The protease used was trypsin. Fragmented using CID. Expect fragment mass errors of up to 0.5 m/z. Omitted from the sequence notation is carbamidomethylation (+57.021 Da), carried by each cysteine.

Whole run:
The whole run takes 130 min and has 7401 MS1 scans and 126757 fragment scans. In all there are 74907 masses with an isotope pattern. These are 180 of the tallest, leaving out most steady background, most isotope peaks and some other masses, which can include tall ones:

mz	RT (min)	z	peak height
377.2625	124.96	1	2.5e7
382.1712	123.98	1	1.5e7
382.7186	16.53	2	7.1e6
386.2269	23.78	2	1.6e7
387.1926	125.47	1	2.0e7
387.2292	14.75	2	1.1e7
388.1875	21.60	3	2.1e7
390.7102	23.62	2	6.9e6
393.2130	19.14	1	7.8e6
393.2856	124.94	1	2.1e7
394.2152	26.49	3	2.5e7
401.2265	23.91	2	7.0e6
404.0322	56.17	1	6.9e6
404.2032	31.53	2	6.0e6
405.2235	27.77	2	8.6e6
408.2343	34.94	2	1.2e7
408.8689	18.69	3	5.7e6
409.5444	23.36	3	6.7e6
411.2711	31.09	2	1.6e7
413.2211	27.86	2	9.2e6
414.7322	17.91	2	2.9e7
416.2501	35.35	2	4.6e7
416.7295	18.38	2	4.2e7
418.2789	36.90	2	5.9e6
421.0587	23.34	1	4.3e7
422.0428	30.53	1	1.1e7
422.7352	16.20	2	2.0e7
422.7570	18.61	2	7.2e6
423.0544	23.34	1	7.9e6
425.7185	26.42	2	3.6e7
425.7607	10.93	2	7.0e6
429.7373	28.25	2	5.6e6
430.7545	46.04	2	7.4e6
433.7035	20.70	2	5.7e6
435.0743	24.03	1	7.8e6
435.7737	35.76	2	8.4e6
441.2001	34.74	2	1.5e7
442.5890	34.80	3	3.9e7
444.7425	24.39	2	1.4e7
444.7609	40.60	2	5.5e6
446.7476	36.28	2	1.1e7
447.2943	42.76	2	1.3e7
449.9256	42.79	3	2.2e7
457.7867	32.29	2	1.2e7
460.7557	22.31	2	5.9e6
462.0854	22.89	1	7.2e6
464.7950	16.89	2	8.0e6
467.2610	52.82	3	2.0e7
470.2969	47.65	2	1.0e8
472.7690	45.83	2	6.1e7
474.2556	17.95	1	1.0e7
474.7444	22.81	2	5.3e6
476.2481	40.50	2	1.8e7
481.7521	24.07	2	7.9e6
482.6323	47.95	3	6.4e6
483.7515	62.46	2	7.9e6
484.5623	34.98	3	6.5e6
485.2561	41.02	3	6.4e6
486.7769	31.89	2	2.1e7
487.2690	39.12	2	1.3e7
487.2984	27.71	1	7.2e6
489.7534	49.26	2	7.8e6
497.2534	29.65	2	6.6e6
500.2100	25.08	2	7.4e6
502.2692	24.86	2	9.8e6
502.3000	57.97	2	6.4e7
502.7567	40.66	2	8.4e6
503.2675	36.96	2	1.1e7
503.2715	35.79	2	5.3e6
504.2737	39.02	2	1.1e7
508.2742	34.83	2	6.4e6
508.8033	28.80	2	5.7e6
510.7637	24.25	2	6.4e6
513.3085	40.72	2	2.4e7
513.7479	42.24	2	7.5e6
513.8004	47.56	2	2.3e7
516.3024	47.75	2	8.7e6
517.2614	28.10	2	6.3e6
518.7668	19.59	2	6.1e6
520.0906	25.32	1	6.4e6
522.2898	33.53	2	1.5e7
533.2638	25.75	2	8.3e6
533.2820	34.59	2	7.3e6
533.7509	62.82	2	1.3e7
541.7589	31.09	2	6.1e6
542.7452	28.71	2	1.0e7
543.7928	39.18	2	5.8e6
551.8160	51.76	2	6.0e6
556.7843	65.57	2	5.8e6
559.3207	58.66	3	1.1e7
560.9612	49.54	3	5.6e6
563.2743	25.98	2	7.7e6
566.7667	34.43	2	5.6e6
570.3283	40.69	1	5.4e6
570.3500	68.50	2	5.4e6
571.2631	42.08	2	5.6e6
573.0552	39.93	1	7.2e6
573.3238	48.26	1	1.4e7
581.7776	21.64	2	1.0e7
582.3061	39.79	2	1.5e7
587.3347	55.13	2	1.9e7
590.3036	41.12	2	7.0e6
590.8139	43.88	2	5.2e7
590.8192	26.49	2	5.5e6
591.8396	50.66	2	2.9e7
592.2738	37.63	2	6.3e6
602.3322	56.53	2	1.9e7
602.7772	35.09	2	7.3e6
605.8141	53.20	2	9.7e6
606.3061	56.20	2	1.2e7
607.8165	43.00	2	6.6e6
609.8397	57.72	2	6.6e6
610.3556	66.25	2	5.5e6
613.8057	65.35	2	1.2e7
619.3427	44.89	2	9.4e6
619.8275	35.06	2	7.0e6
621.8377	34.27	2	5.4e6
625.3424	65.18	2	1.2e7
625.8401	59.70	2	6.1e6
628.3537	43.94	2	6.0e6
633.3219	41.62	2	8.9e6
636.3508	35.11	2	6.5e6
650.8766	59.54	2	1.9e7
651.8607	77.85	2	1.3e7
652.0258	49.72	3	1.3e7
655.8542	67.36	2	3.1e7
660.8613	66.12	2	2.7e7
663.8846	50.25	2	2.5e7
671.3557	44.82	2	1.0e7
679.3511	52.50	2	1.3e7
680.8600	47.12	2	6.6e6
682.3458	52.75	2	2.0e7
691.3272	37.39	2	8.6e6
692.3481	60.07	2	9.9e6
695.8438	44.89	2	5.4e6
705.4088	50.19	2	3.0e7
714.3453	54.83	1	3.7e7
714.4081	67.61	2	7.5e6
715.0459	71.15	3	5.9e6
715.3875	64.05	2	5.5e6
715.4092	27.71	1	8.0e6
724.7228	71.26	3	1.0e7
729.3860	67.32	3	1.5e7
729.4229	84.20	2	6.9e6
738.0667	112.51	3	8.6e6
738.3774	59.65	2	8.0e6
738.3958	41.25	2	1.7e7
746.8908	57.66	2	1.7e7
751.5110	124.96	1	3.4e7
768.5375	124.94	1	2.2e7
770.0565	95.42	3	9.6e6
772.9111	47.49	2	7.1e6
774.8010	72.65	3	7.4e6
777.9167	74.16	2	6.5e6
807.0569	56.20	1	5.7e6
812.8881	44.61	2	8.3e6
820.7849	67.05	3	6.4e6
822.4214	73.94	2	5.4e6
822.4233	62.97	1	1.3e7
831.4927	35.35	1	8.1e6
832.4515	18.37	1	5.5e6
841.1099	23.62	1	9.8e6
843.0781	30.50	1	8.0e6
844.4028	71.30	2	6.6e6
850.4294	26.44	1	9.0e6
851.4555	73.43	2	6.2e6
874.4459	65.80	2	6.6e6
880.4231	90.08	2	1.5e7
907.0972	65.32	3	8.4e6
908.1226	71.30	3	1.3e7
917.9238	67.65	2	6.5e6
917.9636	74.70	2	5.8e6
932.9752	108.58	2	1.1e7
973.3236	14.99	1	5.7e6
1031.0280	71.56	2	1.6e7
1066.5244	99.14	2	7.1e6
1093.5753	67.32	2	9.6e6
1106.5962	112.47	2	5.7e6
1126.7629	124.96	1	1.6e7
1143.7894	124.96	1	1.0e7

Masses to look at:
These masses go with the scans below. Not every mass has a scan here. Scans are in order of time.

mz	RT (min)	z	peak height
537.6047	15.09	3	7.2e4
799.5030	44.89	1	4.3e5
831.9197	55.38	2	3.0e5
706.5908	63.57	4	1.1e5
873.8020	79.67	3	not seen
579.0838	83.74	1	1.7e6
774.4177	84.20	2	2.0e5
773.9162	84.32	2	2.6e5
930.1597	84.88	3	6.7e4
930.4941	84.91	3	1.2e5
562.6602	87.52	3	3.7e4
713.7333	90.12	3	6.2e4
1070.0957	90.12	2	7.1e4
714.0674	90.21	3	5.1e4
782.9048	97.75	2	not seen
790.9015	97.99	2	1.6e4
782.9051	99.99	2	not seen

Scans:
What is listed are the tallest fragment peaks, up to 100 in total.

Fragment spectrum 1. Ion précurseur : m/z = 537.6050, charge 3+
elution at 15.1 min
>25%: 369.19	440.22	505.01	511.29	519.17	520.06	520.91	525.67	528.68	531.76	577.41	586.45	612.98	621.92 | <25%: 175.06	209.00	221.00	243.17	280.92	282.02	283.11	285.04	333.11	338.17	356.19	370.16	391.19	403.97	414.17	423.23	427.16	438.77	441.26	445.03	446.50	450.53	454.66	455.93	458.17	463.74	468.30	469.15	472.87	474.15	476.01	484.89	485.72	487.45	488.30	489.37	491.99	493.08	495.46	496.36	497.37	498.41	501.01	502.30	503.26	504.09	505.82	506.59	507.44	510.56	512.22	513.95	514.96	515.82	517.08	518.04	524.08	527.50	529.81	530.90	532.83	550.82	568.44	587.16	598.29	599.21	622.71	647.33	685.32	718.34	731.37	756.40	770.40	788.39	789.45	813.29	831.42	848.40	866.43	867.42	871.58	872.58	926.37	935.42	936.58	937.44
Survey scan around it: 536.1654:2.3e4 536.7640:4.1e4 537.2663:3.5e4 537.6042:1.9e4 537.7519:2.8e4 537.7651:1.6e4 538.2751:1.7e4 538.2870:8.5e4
Assignments: y1 (175.06), y3 (369.19), y4 (440.22), y5 (511.29), y6 (598.29), y7 (685.32), b11 (926.37), b11^2 (463.74), b12^2 (507.44), b13^2 (550.82), b14^2 (586.45), b15^2 (621.92), b14-H2O^2 (577.41), b15-H2O^2 (612.98), prec-H2O^3 (531.76), y3 isotope (370.16), y4 isotope (441.26), y5 isotope (512.22), y6 isotope (599.21)
ID: RPNTGAGGGGTSSAAPPR (good, 85%)

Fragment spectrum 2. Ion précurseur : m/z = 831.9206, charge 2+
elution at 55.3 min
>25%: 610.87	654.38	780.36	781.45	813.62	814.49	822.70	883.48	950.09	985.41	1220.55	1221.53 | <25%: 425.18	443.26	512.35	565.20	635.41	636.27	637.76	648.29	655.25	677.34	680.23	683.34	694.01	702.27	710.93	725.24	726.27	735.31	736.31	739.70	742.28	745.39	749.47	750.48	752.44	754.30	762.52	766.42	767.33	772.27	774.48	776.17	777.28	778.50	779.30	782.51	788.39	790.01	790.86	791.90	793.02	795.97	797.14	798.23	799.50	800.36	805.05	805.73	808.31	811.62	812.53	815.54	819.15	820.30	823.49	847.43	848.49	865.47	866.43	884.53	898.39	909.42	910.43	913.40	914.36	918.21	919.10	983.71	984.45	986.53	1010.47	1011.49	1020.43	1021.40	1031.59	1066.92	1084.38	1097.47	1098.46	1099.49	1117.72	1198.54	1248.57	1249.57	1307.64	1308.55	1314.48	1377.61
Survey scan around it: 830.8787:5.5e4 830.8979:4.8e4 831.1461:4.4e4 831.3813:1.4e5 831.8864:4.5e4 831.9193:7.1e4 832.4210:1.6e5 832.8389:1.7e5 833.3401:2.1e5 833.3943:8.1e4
Assignments: y3 (425.18), y6 (683.34), y7 (780.36), y8 (909.42), y9 (1010.47), y11 (1220.55), y11^2 (610.87), y12 (1307.64), y12^2 (654.38), y13^2 (710.93), b4 (443.26), b7 (754.30), b8 (883.48), b6-H2O (635.41), b8-H2O (865.47), prec-H2O^2 (822.70), y7 isotope (781.45), b8-H2O isotope (866.43), b8 isotope (884.53), y8 isotope (910.43), y9 isotope (1011.49), y11 isotope (1221.53), y12 isotope (1308.55)
ID: ELLSPLTEPGNSYSR (firm, 99%)

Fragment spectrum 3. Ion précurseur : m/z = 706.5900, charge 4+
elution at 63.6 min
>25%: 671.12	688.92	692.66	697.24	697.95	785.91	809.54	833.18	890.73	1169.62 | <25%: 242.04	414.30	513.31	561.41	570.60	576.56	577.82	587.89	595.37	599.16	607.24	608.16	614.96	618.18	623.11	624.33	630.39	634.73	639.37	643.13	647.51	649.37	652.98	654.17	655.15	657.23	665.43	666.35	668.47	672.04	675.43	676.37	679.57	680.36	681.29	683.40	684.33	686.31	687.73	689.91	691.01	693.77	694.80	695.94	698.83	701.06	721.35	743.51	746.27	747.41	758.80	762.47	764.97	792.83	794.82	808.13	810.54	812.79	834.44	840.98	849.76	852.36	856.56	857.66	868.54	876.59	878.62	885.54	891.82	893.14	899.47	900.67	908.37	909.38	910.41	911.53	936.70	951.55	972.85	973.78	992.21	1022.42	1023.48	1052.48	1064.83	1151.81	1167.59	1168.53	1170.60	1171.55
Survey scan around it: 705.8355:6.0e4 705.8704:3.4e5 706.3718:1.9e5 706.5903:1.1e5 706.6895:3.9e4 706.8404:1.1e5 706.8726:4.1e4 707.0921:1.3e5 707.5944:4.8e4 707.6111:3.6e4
Assignments: y4 (414.30), y5 (513.31), y7 (721.35), y8 (868.54), y22^3 (785.91), y23^3 (809.54), y24^3 (833.18), y25^3 (852.36), y26^3 (890.73), b15^2 (652.98), b19^2 (885.54), b19-H2O^2 (876.59)
ID: GPN(deam)GAAAGVGAQHSQCYAAWFAHVPGLK (good, 85%) / GPNGAAAGVGAQHSQ(deam)CYAAWFAHVPGLK (speculative, 10%)
Too few site-determining ions to place the modification firmly.

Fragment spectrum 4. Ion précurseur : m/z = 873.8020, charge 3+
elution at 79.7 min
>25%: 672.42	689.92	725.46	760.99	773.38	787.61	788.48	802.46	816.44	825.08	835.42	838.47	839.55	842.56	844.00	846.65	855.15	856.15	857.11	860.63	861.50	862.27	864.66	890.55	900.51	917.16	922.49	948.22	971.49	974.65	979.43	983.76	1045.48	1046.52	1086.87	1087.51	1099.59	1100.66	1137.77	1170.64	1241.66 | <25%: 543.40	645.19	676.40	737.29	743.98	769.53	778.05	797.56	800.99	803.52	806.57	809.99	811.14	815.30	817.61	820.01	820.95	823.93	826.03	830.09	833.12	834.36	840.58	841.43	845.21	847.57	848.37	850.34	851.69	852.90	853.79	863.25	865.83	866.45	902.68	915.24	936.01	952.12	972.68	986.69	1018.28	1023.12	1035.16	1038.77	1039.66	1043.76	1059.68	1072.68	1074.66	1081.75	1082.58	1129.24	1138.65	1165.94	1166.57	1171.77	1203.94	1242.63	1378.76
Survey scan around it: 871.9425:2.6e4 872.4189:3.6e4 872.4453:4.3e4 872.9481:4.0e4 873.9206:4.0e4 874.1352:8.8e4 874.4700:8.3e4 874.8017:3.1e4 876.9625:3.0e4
Assignments: y5 (543.40), y6 (672.42), y8 (900.51), y9 (971.49), y10 (1099.59), y11 (1170.64), y16^2 (866.45), y17^2 (922.49), y18^2 (979.43), y19^2 (1043.76), y21^2 (1137.77), y22^3 (802.46), b9 (1045.48), b13^2 (725.46), b14^2 (760.99), b15^2 (825.08), b16^2 (860.63), b17^2 (917.16), b18^2 (974.65), b20^2 (1074.66), b22^2 (1166.57), y13^2 or b12^2 (689.92), y12 or b11 (1241.66), y13 or b12 (1378.76), y9 isotope (972.68), b9 isotope (1046.52), y10 isotope (1100.66), y11 isotope (1171.77)
ID: (ac)-ATMTSELLRPVHAAQALDEAALLR (firm, 99%)

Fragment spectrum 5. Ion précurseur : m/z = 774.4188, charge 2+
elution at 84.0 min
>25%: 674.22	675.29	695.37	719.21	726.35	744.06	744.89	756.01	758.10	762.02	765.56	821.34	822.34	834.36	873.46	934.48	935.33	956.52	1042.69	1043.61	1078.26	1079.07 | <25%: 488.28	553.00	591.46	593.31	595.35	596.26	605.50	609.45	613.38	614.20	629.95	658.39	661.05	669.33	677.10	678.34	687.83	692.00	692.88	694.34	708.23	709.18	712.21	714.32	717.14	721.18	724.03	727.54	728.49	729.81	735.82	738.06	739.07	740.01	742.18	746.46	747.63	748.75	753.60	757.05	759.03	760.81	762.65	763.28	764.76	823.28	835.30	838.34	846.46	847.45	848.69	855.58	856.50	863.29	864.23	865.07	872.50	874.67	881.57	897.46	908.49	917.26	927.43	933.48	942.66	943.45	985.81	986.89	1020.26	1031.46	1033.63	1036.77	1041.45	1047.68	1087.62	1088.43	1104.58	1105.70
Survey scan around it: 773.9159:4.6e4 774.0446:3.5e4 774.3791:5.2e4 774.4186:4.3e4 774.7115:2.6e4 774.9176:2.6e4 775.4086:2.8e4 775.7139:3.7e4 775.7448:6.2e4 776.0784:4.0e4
Assignments: y6 (674.22), y7 (821.34), y8 (934.48), b5 (613.38), b6 (726.35), b7 (873.46), b5-H2O (595.35), a8 (942.66), prec-H2O^2 (764.76), b5 isotope (614.20), y6 isotope (675.29), b6 isotope (727.54), y7 isotope (822.34), y8 isotope (935.33)
ID: LLWSIIFPSDAER picked at isotope +1 (firm, 99%)

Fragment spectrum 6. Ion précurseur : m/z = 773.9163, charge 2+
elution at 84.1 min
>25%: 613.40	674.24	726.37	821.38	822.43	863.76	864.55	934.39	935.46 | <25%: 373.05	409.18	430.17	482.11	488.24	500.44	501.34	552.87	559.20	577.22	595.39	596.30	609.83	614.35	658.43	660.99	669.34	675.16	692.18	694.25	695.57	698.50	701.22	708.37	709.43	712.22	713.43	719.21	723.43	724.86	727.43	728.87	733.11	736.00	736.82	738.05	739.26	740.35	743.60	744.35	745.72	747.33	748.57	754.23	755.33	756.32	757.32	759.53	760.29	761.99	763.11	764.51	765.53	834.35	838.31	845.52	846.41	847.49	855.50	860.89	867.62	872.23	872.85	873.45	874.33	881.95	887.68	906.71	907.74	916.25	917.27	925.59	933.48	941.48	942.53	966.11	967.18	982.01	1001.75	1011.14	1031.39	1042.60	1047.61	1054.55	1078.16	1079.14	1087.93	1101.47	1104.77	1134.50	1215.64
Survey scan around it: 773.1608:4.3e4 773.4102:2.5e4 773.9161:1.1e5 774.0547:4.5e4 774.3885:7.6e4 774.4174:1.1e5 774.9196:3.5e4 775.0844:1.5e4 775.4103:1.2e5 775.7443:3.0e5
Assignments: y5 (577.22), y6 (674.24), y7 (821.38), y8 (934.39), y10 (1134.50), y11^2 (660.99), b5 (613.40), b6 (726.37), b7 (873.45), y5-H2O (559.20), b5-H2O (595.39), b6-H2O (708.37), b7-H2O (855.50), a7 (845.52), a8 (942.53), a11 (1215.64), b5 isotope (614.35), y6 isotope (675.16), b6 isotope (727.43), y7 isotope (822.43), b7 isotope (874.33), y8 isotope (935.46)
ID: LLWSIIFPSDAER (firm, 99%)

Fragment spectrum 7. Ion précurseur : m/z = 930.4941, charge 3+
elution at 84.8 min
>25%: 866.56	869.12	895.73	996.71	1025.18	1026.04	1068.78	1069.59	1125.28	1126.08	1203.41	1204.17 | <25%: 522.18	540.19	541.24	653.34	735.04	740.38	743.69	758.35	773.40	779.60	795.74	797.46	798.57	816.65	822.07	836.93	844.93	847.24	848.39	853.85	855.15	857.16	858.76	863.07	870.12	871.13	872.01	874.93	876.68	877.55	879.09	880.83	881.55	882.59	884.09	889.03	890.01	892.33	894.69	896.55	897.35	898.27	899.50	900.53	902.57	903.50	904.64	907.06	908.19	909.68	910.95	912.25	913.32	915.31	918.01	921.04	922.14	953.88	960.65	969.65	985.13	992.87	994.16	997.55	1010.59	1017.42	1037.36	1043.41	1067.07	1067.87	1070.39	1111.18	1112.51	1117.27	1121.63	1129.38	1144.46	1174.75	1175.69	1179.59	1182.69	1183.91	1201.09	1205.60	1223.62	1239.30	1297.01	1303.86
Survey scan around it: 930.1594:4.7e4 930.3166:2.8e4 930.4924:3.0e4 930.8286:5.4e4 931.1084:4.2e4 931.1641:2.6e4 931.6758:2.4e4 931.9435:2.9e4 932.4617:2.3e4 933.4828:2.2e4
Assignments: y17^2 (915.31), y18^2 (996.71), y19^2 (1025.18), y20^2 (1068.78), y21^2 (1125.28), y22^2 (1174.75), y26^3 (869.12), b7 (540.19), b8 (653.34), b9 (740.38), b10 (797.46), b11 (960.65), y23^2 or b13 (1203.41)
ID: AIAGAGVLSGYDQLQILFFGKKYGSGGA picked at isotope +1 (fair, 75%)

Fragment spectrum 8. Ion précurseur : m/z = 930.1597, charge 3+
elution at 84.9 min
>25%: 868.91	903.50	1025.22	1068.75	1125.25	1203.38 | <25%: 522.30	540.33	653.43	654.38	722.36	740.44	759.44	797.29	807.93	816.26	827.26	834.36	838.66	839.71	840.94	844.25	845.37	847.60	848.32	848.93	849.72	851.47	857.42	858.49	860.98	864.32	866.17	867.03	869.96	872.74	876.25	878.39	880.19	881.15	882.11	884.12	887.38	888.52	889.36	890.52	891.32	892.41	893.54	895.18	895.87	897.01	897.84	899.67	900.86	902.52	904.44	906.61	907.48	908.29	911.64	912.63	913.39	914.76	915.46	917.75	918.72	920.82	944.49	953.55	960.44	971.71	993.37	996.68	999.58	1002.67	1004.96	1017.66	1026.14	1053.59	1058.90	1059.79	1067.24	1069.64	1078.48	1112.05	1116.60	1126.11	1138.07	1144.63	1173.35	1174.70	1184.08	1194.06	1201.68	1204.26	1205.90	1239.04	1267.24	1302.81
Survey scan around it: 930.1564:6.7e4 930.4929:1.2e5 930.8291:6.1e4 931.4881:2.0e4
Assignments: y16^2 (857.42), y18^2 (996.68), y19^2 (1025.22), y20^2 (1068.75), y21^2 (1125.25), y22^2 (1174.70), y23^2 (1203.38), y24^2 (1239.04), y25^3 (845.37), y26^2 (1302.81), y26^3 (868.91), b7 (540.33), b8 (653.43), b9 (740.44), b11 (960.44), b9-H2O (722.36)
ID: AIAGAGVLSGYDQLQILFFGKKYGSGGA (good, 90%)

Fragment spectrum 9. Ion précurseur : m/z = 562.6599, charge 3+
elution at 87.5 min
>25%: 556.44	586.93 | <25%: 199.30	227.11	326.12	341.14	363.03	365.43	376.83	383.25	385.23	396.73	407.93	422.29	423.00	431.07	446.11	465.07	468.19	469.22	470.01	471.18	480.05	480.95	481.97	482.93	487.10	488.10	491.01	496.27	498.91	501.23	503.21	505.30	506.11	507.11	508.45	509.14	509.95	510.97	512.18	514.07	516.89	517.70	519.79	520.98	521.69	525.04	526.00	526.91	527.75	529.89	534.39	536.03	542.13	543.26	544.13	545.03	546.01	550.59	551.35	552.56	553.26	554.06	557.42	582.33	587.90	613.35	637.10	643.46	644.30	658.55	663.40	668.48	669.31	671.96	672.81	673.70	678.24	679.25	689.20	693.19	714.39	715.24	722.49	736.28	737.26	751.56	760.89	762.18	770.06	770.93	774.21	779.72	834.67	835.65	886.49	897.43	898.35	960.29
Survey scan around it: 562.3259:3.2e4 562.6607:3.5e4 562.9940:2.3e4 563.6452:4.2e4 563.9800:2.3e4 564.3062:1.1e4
Assignments: -
ID: not identified

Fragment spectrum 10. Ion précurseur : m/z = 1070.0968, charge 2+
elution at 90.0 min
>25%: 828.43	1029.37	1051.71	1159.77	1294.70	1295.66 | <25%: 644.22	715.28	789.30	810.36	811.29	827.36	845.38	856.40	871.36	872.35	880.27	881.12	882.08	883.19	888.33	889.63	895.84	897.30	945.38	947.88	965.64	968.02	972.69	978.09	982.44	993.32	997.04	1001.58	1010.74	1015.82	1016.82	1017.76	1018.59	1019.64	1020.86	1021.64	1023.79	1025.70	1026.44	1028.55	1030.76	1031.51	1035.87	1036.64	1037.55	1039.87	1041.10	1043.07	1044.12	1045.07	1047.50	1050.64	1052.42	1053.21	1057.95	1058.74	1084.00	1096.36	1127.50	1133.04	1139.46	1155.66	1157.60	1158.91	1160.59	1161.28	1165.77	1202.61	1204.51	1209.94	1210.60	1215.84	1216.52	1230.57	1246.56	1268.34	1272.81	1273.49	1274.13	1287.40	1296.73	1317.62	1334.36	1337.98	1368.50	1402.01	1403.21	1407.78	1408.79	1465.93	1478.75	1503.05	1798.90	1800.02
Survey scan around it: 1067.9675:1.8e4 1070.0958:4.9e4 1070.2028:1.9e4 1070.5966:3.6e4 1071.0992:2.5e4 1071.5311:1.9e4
Assignments: y12 (1294.70), y13 (1407.78), y14 (1478.75), b8 (845.38), b11 (1202.61), b17 (1798.90), b6-NH3 (644.22), b7-NH3 (715.28), b8-H2O (827.36), b8-NH3 (828.43), b10-H2O (1037.55), y12 isotope (1295.66), y13 isotope (1408.79), b17 isotope (1800.02)
ID: NTFANLAIPLFSIAEPVPPK (good, 90%)

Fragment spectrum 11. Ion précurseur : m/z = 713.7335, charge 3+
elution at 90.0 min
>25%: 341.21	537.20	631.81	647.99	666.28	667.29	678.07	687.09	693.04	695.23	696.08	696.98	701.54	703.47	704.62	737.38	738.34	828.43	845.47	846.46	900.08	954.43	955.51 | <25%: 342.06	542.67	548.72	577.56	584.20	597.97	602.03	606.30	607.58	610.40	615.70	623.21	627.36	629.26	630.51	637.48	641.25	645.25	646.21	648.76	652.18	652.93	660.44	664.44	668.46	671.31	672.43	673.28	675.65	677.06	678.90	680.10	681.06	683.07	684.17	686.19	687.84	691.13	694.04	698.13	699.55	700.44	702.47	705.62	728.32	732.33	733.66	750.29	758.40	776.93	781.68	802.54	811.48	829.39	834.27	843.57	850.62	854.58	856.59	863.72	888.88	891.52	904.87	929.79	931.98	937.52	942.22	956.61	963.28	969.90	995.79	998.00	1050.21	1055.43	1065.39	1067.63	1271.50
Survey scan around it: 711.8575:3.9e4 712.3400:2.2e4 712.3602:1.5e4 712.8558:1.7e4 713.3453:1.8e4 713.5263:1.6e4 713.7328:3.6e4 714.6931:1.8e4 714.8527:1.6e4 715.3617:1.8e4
Assignments: y3 (341.21), y6 (666.28), y7 (737.38), y9 (937.52), y12^2 (647.99), y13^2 (704.62), b7 (732.33), b8 (845.47), b11^2 (602.03), b17^2 (900.08), b8-NH3 (828.43), b13-H2O^2 (693.04), b16^2 or y8 (850.62), y7 isotope (738.34), b8-NH3 isotope (829.39), b8 isotope (846.46)
ID: NTFANLAIPLFSIAEPVPPK (firm, 99%)

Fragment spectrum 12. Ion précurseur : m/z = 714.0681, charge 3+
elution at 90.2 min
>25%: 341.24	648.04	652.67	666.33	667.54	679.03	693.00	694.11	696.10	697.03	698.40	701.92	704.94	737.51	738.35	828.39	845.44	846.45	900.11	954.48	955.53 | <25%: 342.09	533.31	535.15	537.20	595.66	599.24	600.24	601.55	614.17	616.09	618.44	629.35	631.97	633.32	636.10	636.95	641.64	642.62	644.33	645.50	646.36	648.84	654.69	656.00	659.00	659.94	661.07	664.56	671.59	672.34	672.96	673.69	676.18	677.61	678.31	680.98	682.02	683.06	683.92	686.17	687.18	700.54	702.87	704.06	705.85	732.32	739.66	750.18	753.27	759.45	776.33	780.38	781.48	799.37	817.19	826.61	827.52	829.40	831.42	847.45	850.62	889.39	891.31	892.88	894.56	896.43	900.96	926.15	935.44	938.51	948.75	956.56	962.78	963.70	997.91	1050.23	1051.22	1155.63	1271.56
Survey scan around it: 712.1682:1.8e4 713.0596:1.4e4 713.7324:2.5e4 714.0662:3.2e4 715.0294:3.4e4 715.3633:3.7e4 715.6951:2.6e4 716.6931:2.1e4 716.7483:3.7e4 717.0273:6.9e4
Assignments: y3 (341.24), y5 (537.20), y6 (666.33), y12^2 (648.04), y18^2 (962.78), b7 (732.32), b8 (845.44), b13^2 (701.92), b17^2 (900.11), b18^2 (948.75), b6-NH3 (644.33), b8-NH3 (828.39), b12-H2O (1271.56), b13-H2O^2 (693.00), y7 or b14^2 (737.51), y8 or b16^2 (850.62), b8-NH3 isotope (829.40)
ID: NTFANLAIPLFSIAEPVPPK picked at isotope +1 (firm, 99%)

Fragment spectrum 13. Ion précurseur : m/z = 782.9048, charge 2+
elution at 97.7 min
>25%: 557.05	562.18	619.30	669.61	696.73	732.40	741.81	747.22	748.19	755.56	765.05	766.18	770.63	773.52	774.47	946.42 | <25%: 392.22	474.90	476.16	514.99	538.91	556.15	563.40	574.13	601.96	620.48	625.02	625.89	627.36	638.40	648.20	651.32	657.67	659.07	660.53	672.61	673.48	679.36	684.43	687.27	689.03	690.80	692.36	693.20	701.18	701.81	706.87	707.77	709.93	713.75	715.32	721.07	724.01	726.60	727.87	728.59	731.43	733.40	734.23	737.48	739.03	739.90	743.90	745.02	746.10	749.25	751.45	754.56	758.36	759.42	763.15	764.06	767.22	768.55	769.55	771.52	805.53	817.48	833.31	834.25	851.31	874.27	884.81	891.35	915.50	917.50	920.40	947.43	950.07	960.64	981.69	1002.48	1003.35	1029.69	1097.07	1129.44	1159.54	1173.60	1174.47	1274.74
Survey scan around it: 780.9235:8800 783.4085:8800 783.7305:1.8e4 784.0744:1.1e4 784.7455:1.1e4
Assignments: y4 (392.22), y6 (562.18), y7 (619.30), y8 (732.40), y10 (960.64), b8 (833.31), b9 (946.42), b12 (1173.60), y8-NH3 (715.32), prec-H2O^2 (773.52), y7 isotope (620.48), b9 isotope (947.43), b12 isotope (1174.47)
ID: (ac)-MFGGGLDIIGGLTGSK (tentative, 45%) / (ac)-MFGGGLDIIGGITGSK (tentative, 45%)
The sequence fits with Ile and with Leu.

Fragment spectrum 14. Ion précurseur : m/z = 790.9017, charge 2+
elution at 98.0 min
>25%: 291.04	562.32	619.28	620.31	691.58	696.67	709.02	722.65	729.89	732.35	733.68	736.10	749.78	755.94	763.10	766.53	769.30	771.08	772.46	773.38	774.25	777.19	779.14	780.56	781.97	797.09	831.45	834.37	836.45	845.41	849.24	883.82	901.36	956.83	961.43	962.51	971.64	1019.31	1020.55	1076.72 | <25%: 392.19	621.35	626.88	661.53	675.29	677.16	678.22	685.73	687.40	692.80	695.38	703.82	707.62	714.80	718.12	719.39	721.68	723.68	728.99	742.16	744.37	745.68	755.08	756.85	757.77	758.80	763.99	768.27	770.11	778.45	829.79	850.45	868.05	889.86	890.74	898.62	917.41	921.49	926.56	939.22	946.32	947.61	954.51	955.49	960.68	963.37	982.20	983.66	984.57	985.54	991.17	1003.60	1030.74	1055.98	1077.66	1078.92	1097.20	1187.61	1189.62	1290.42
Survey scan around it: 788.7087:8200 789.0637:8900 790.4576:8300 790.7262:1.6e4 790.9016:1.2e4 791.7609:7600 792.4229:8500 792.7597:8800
Assignments: y3 (291.04), y4 (392.19), y6 (562.32), y7 (619.28), y8 (732.35), y9 (845.41), y13 (1187.61), y15^2 (696.67), b7 (736.10), b8 (849.24), b9 (962.51), b10 (1019.31), b12 (1189.62), b13 (1290.42), b7-H2O (718.12), prec-H2O^2 (781.97), y7 isotope (620.31), b9 isotope (963.37)
ID: (ac)-M(ox)FGGGLDIIGGLTGSK (tentative, 50%) / (ac)-M(ox)FGGGLDIIGGITGSK (tentative, 50%)
The sequence fits with Ile and with Leu.

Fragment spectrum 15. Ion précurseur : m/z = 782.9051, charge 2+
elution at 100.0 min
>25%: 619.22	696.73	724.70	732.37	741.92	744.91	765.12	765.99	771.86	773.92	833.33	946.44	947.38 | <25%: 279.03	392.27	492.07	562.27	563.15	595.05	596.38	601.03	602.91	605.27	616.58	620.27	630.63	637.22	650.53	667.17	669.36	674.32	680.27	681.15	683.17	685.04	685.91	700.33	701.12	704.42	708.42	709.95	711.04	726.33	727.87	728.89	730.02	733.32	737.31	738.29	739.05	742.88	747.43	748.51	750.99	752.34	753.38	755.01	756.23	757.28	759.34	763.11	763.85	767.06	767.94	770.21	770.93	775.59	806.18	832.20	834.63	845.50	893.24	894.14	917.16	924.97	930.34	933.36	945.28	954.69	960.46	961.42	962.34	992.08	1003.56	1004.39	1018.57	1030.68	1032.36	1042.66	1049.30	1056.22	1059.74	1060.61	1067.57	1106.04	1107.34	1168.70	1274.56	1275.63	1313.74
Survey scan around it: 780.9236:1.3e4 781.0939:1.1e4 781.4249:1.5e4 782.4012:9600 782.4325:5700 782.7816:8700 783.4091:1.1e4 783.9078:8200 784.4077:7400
Assignments: y4 (392.27), y6 (562.27), y7 (619.22), y8 (732.37), y9 (845.50), y10 (960.46), y15^2 (696.73), b5 (492.07), b6 (605.27), b8 (833.33), b9 (946.44), b13 (1274.56), a11 (1032.36), prec-H2O^2 (773.92), y7 isotope (620.27), y8 isotope (733.32), b9 isotope (947.38), y10 isotope (961.42), b13 isotope (1275.63)
ID: (ac)-MFGGGLDIIGGLTGSK (tentative, 50%) / (ac)-MFGGGLDIIGGITGSK (tentative, 50%)
The sequence fits with Ile and with Leu.

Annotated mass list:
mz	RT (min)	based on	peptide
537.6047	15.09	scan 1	RPNTGAGGGGTSSAAPPR
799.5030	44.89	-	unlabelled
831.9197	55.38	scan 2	ELLSPLTEPGNSYSR
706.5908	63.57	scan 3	GPN(deam)GAAAGVGAQHSQCYAAWFAHVPGLK (site uncertain)
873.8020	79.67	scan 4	(ac)-ATMTSELLRPVHAAQALDEAALLR
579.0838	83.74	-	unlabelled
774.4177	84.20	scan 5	LLWSIIFPSDAER picked at isotope +1
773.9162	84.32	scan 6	LLWSIIFPSDAER
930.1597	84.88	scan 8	AIAGAGVLSGYDQLQILFFGKKYGSGGA
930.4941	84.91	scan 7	AIAGAGVLSGYDQLQILFFGKKYGSGGA picked at isotope +1 (uncertain)
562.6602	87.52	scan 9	unlabelled
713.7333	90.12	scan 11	NTFANLAIPLFSIAEPVPPK
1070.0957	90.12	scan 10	NTFANLAIPLFSIAEPVPPK
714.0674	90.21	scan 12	NTFANLAIPLFSIAEPVPPK picked at isotope +1
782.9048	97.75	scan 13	(ac)-MFGGGLDIIGGLTGSK (I or L uncertain)
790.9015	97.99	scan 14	(ac)-M(ox)FGGGLDIIGGLTGSK (I or L uncertain)
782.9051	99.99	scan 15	(ac)-MFGGGLDIIGGLTGSK (I or L uncertain)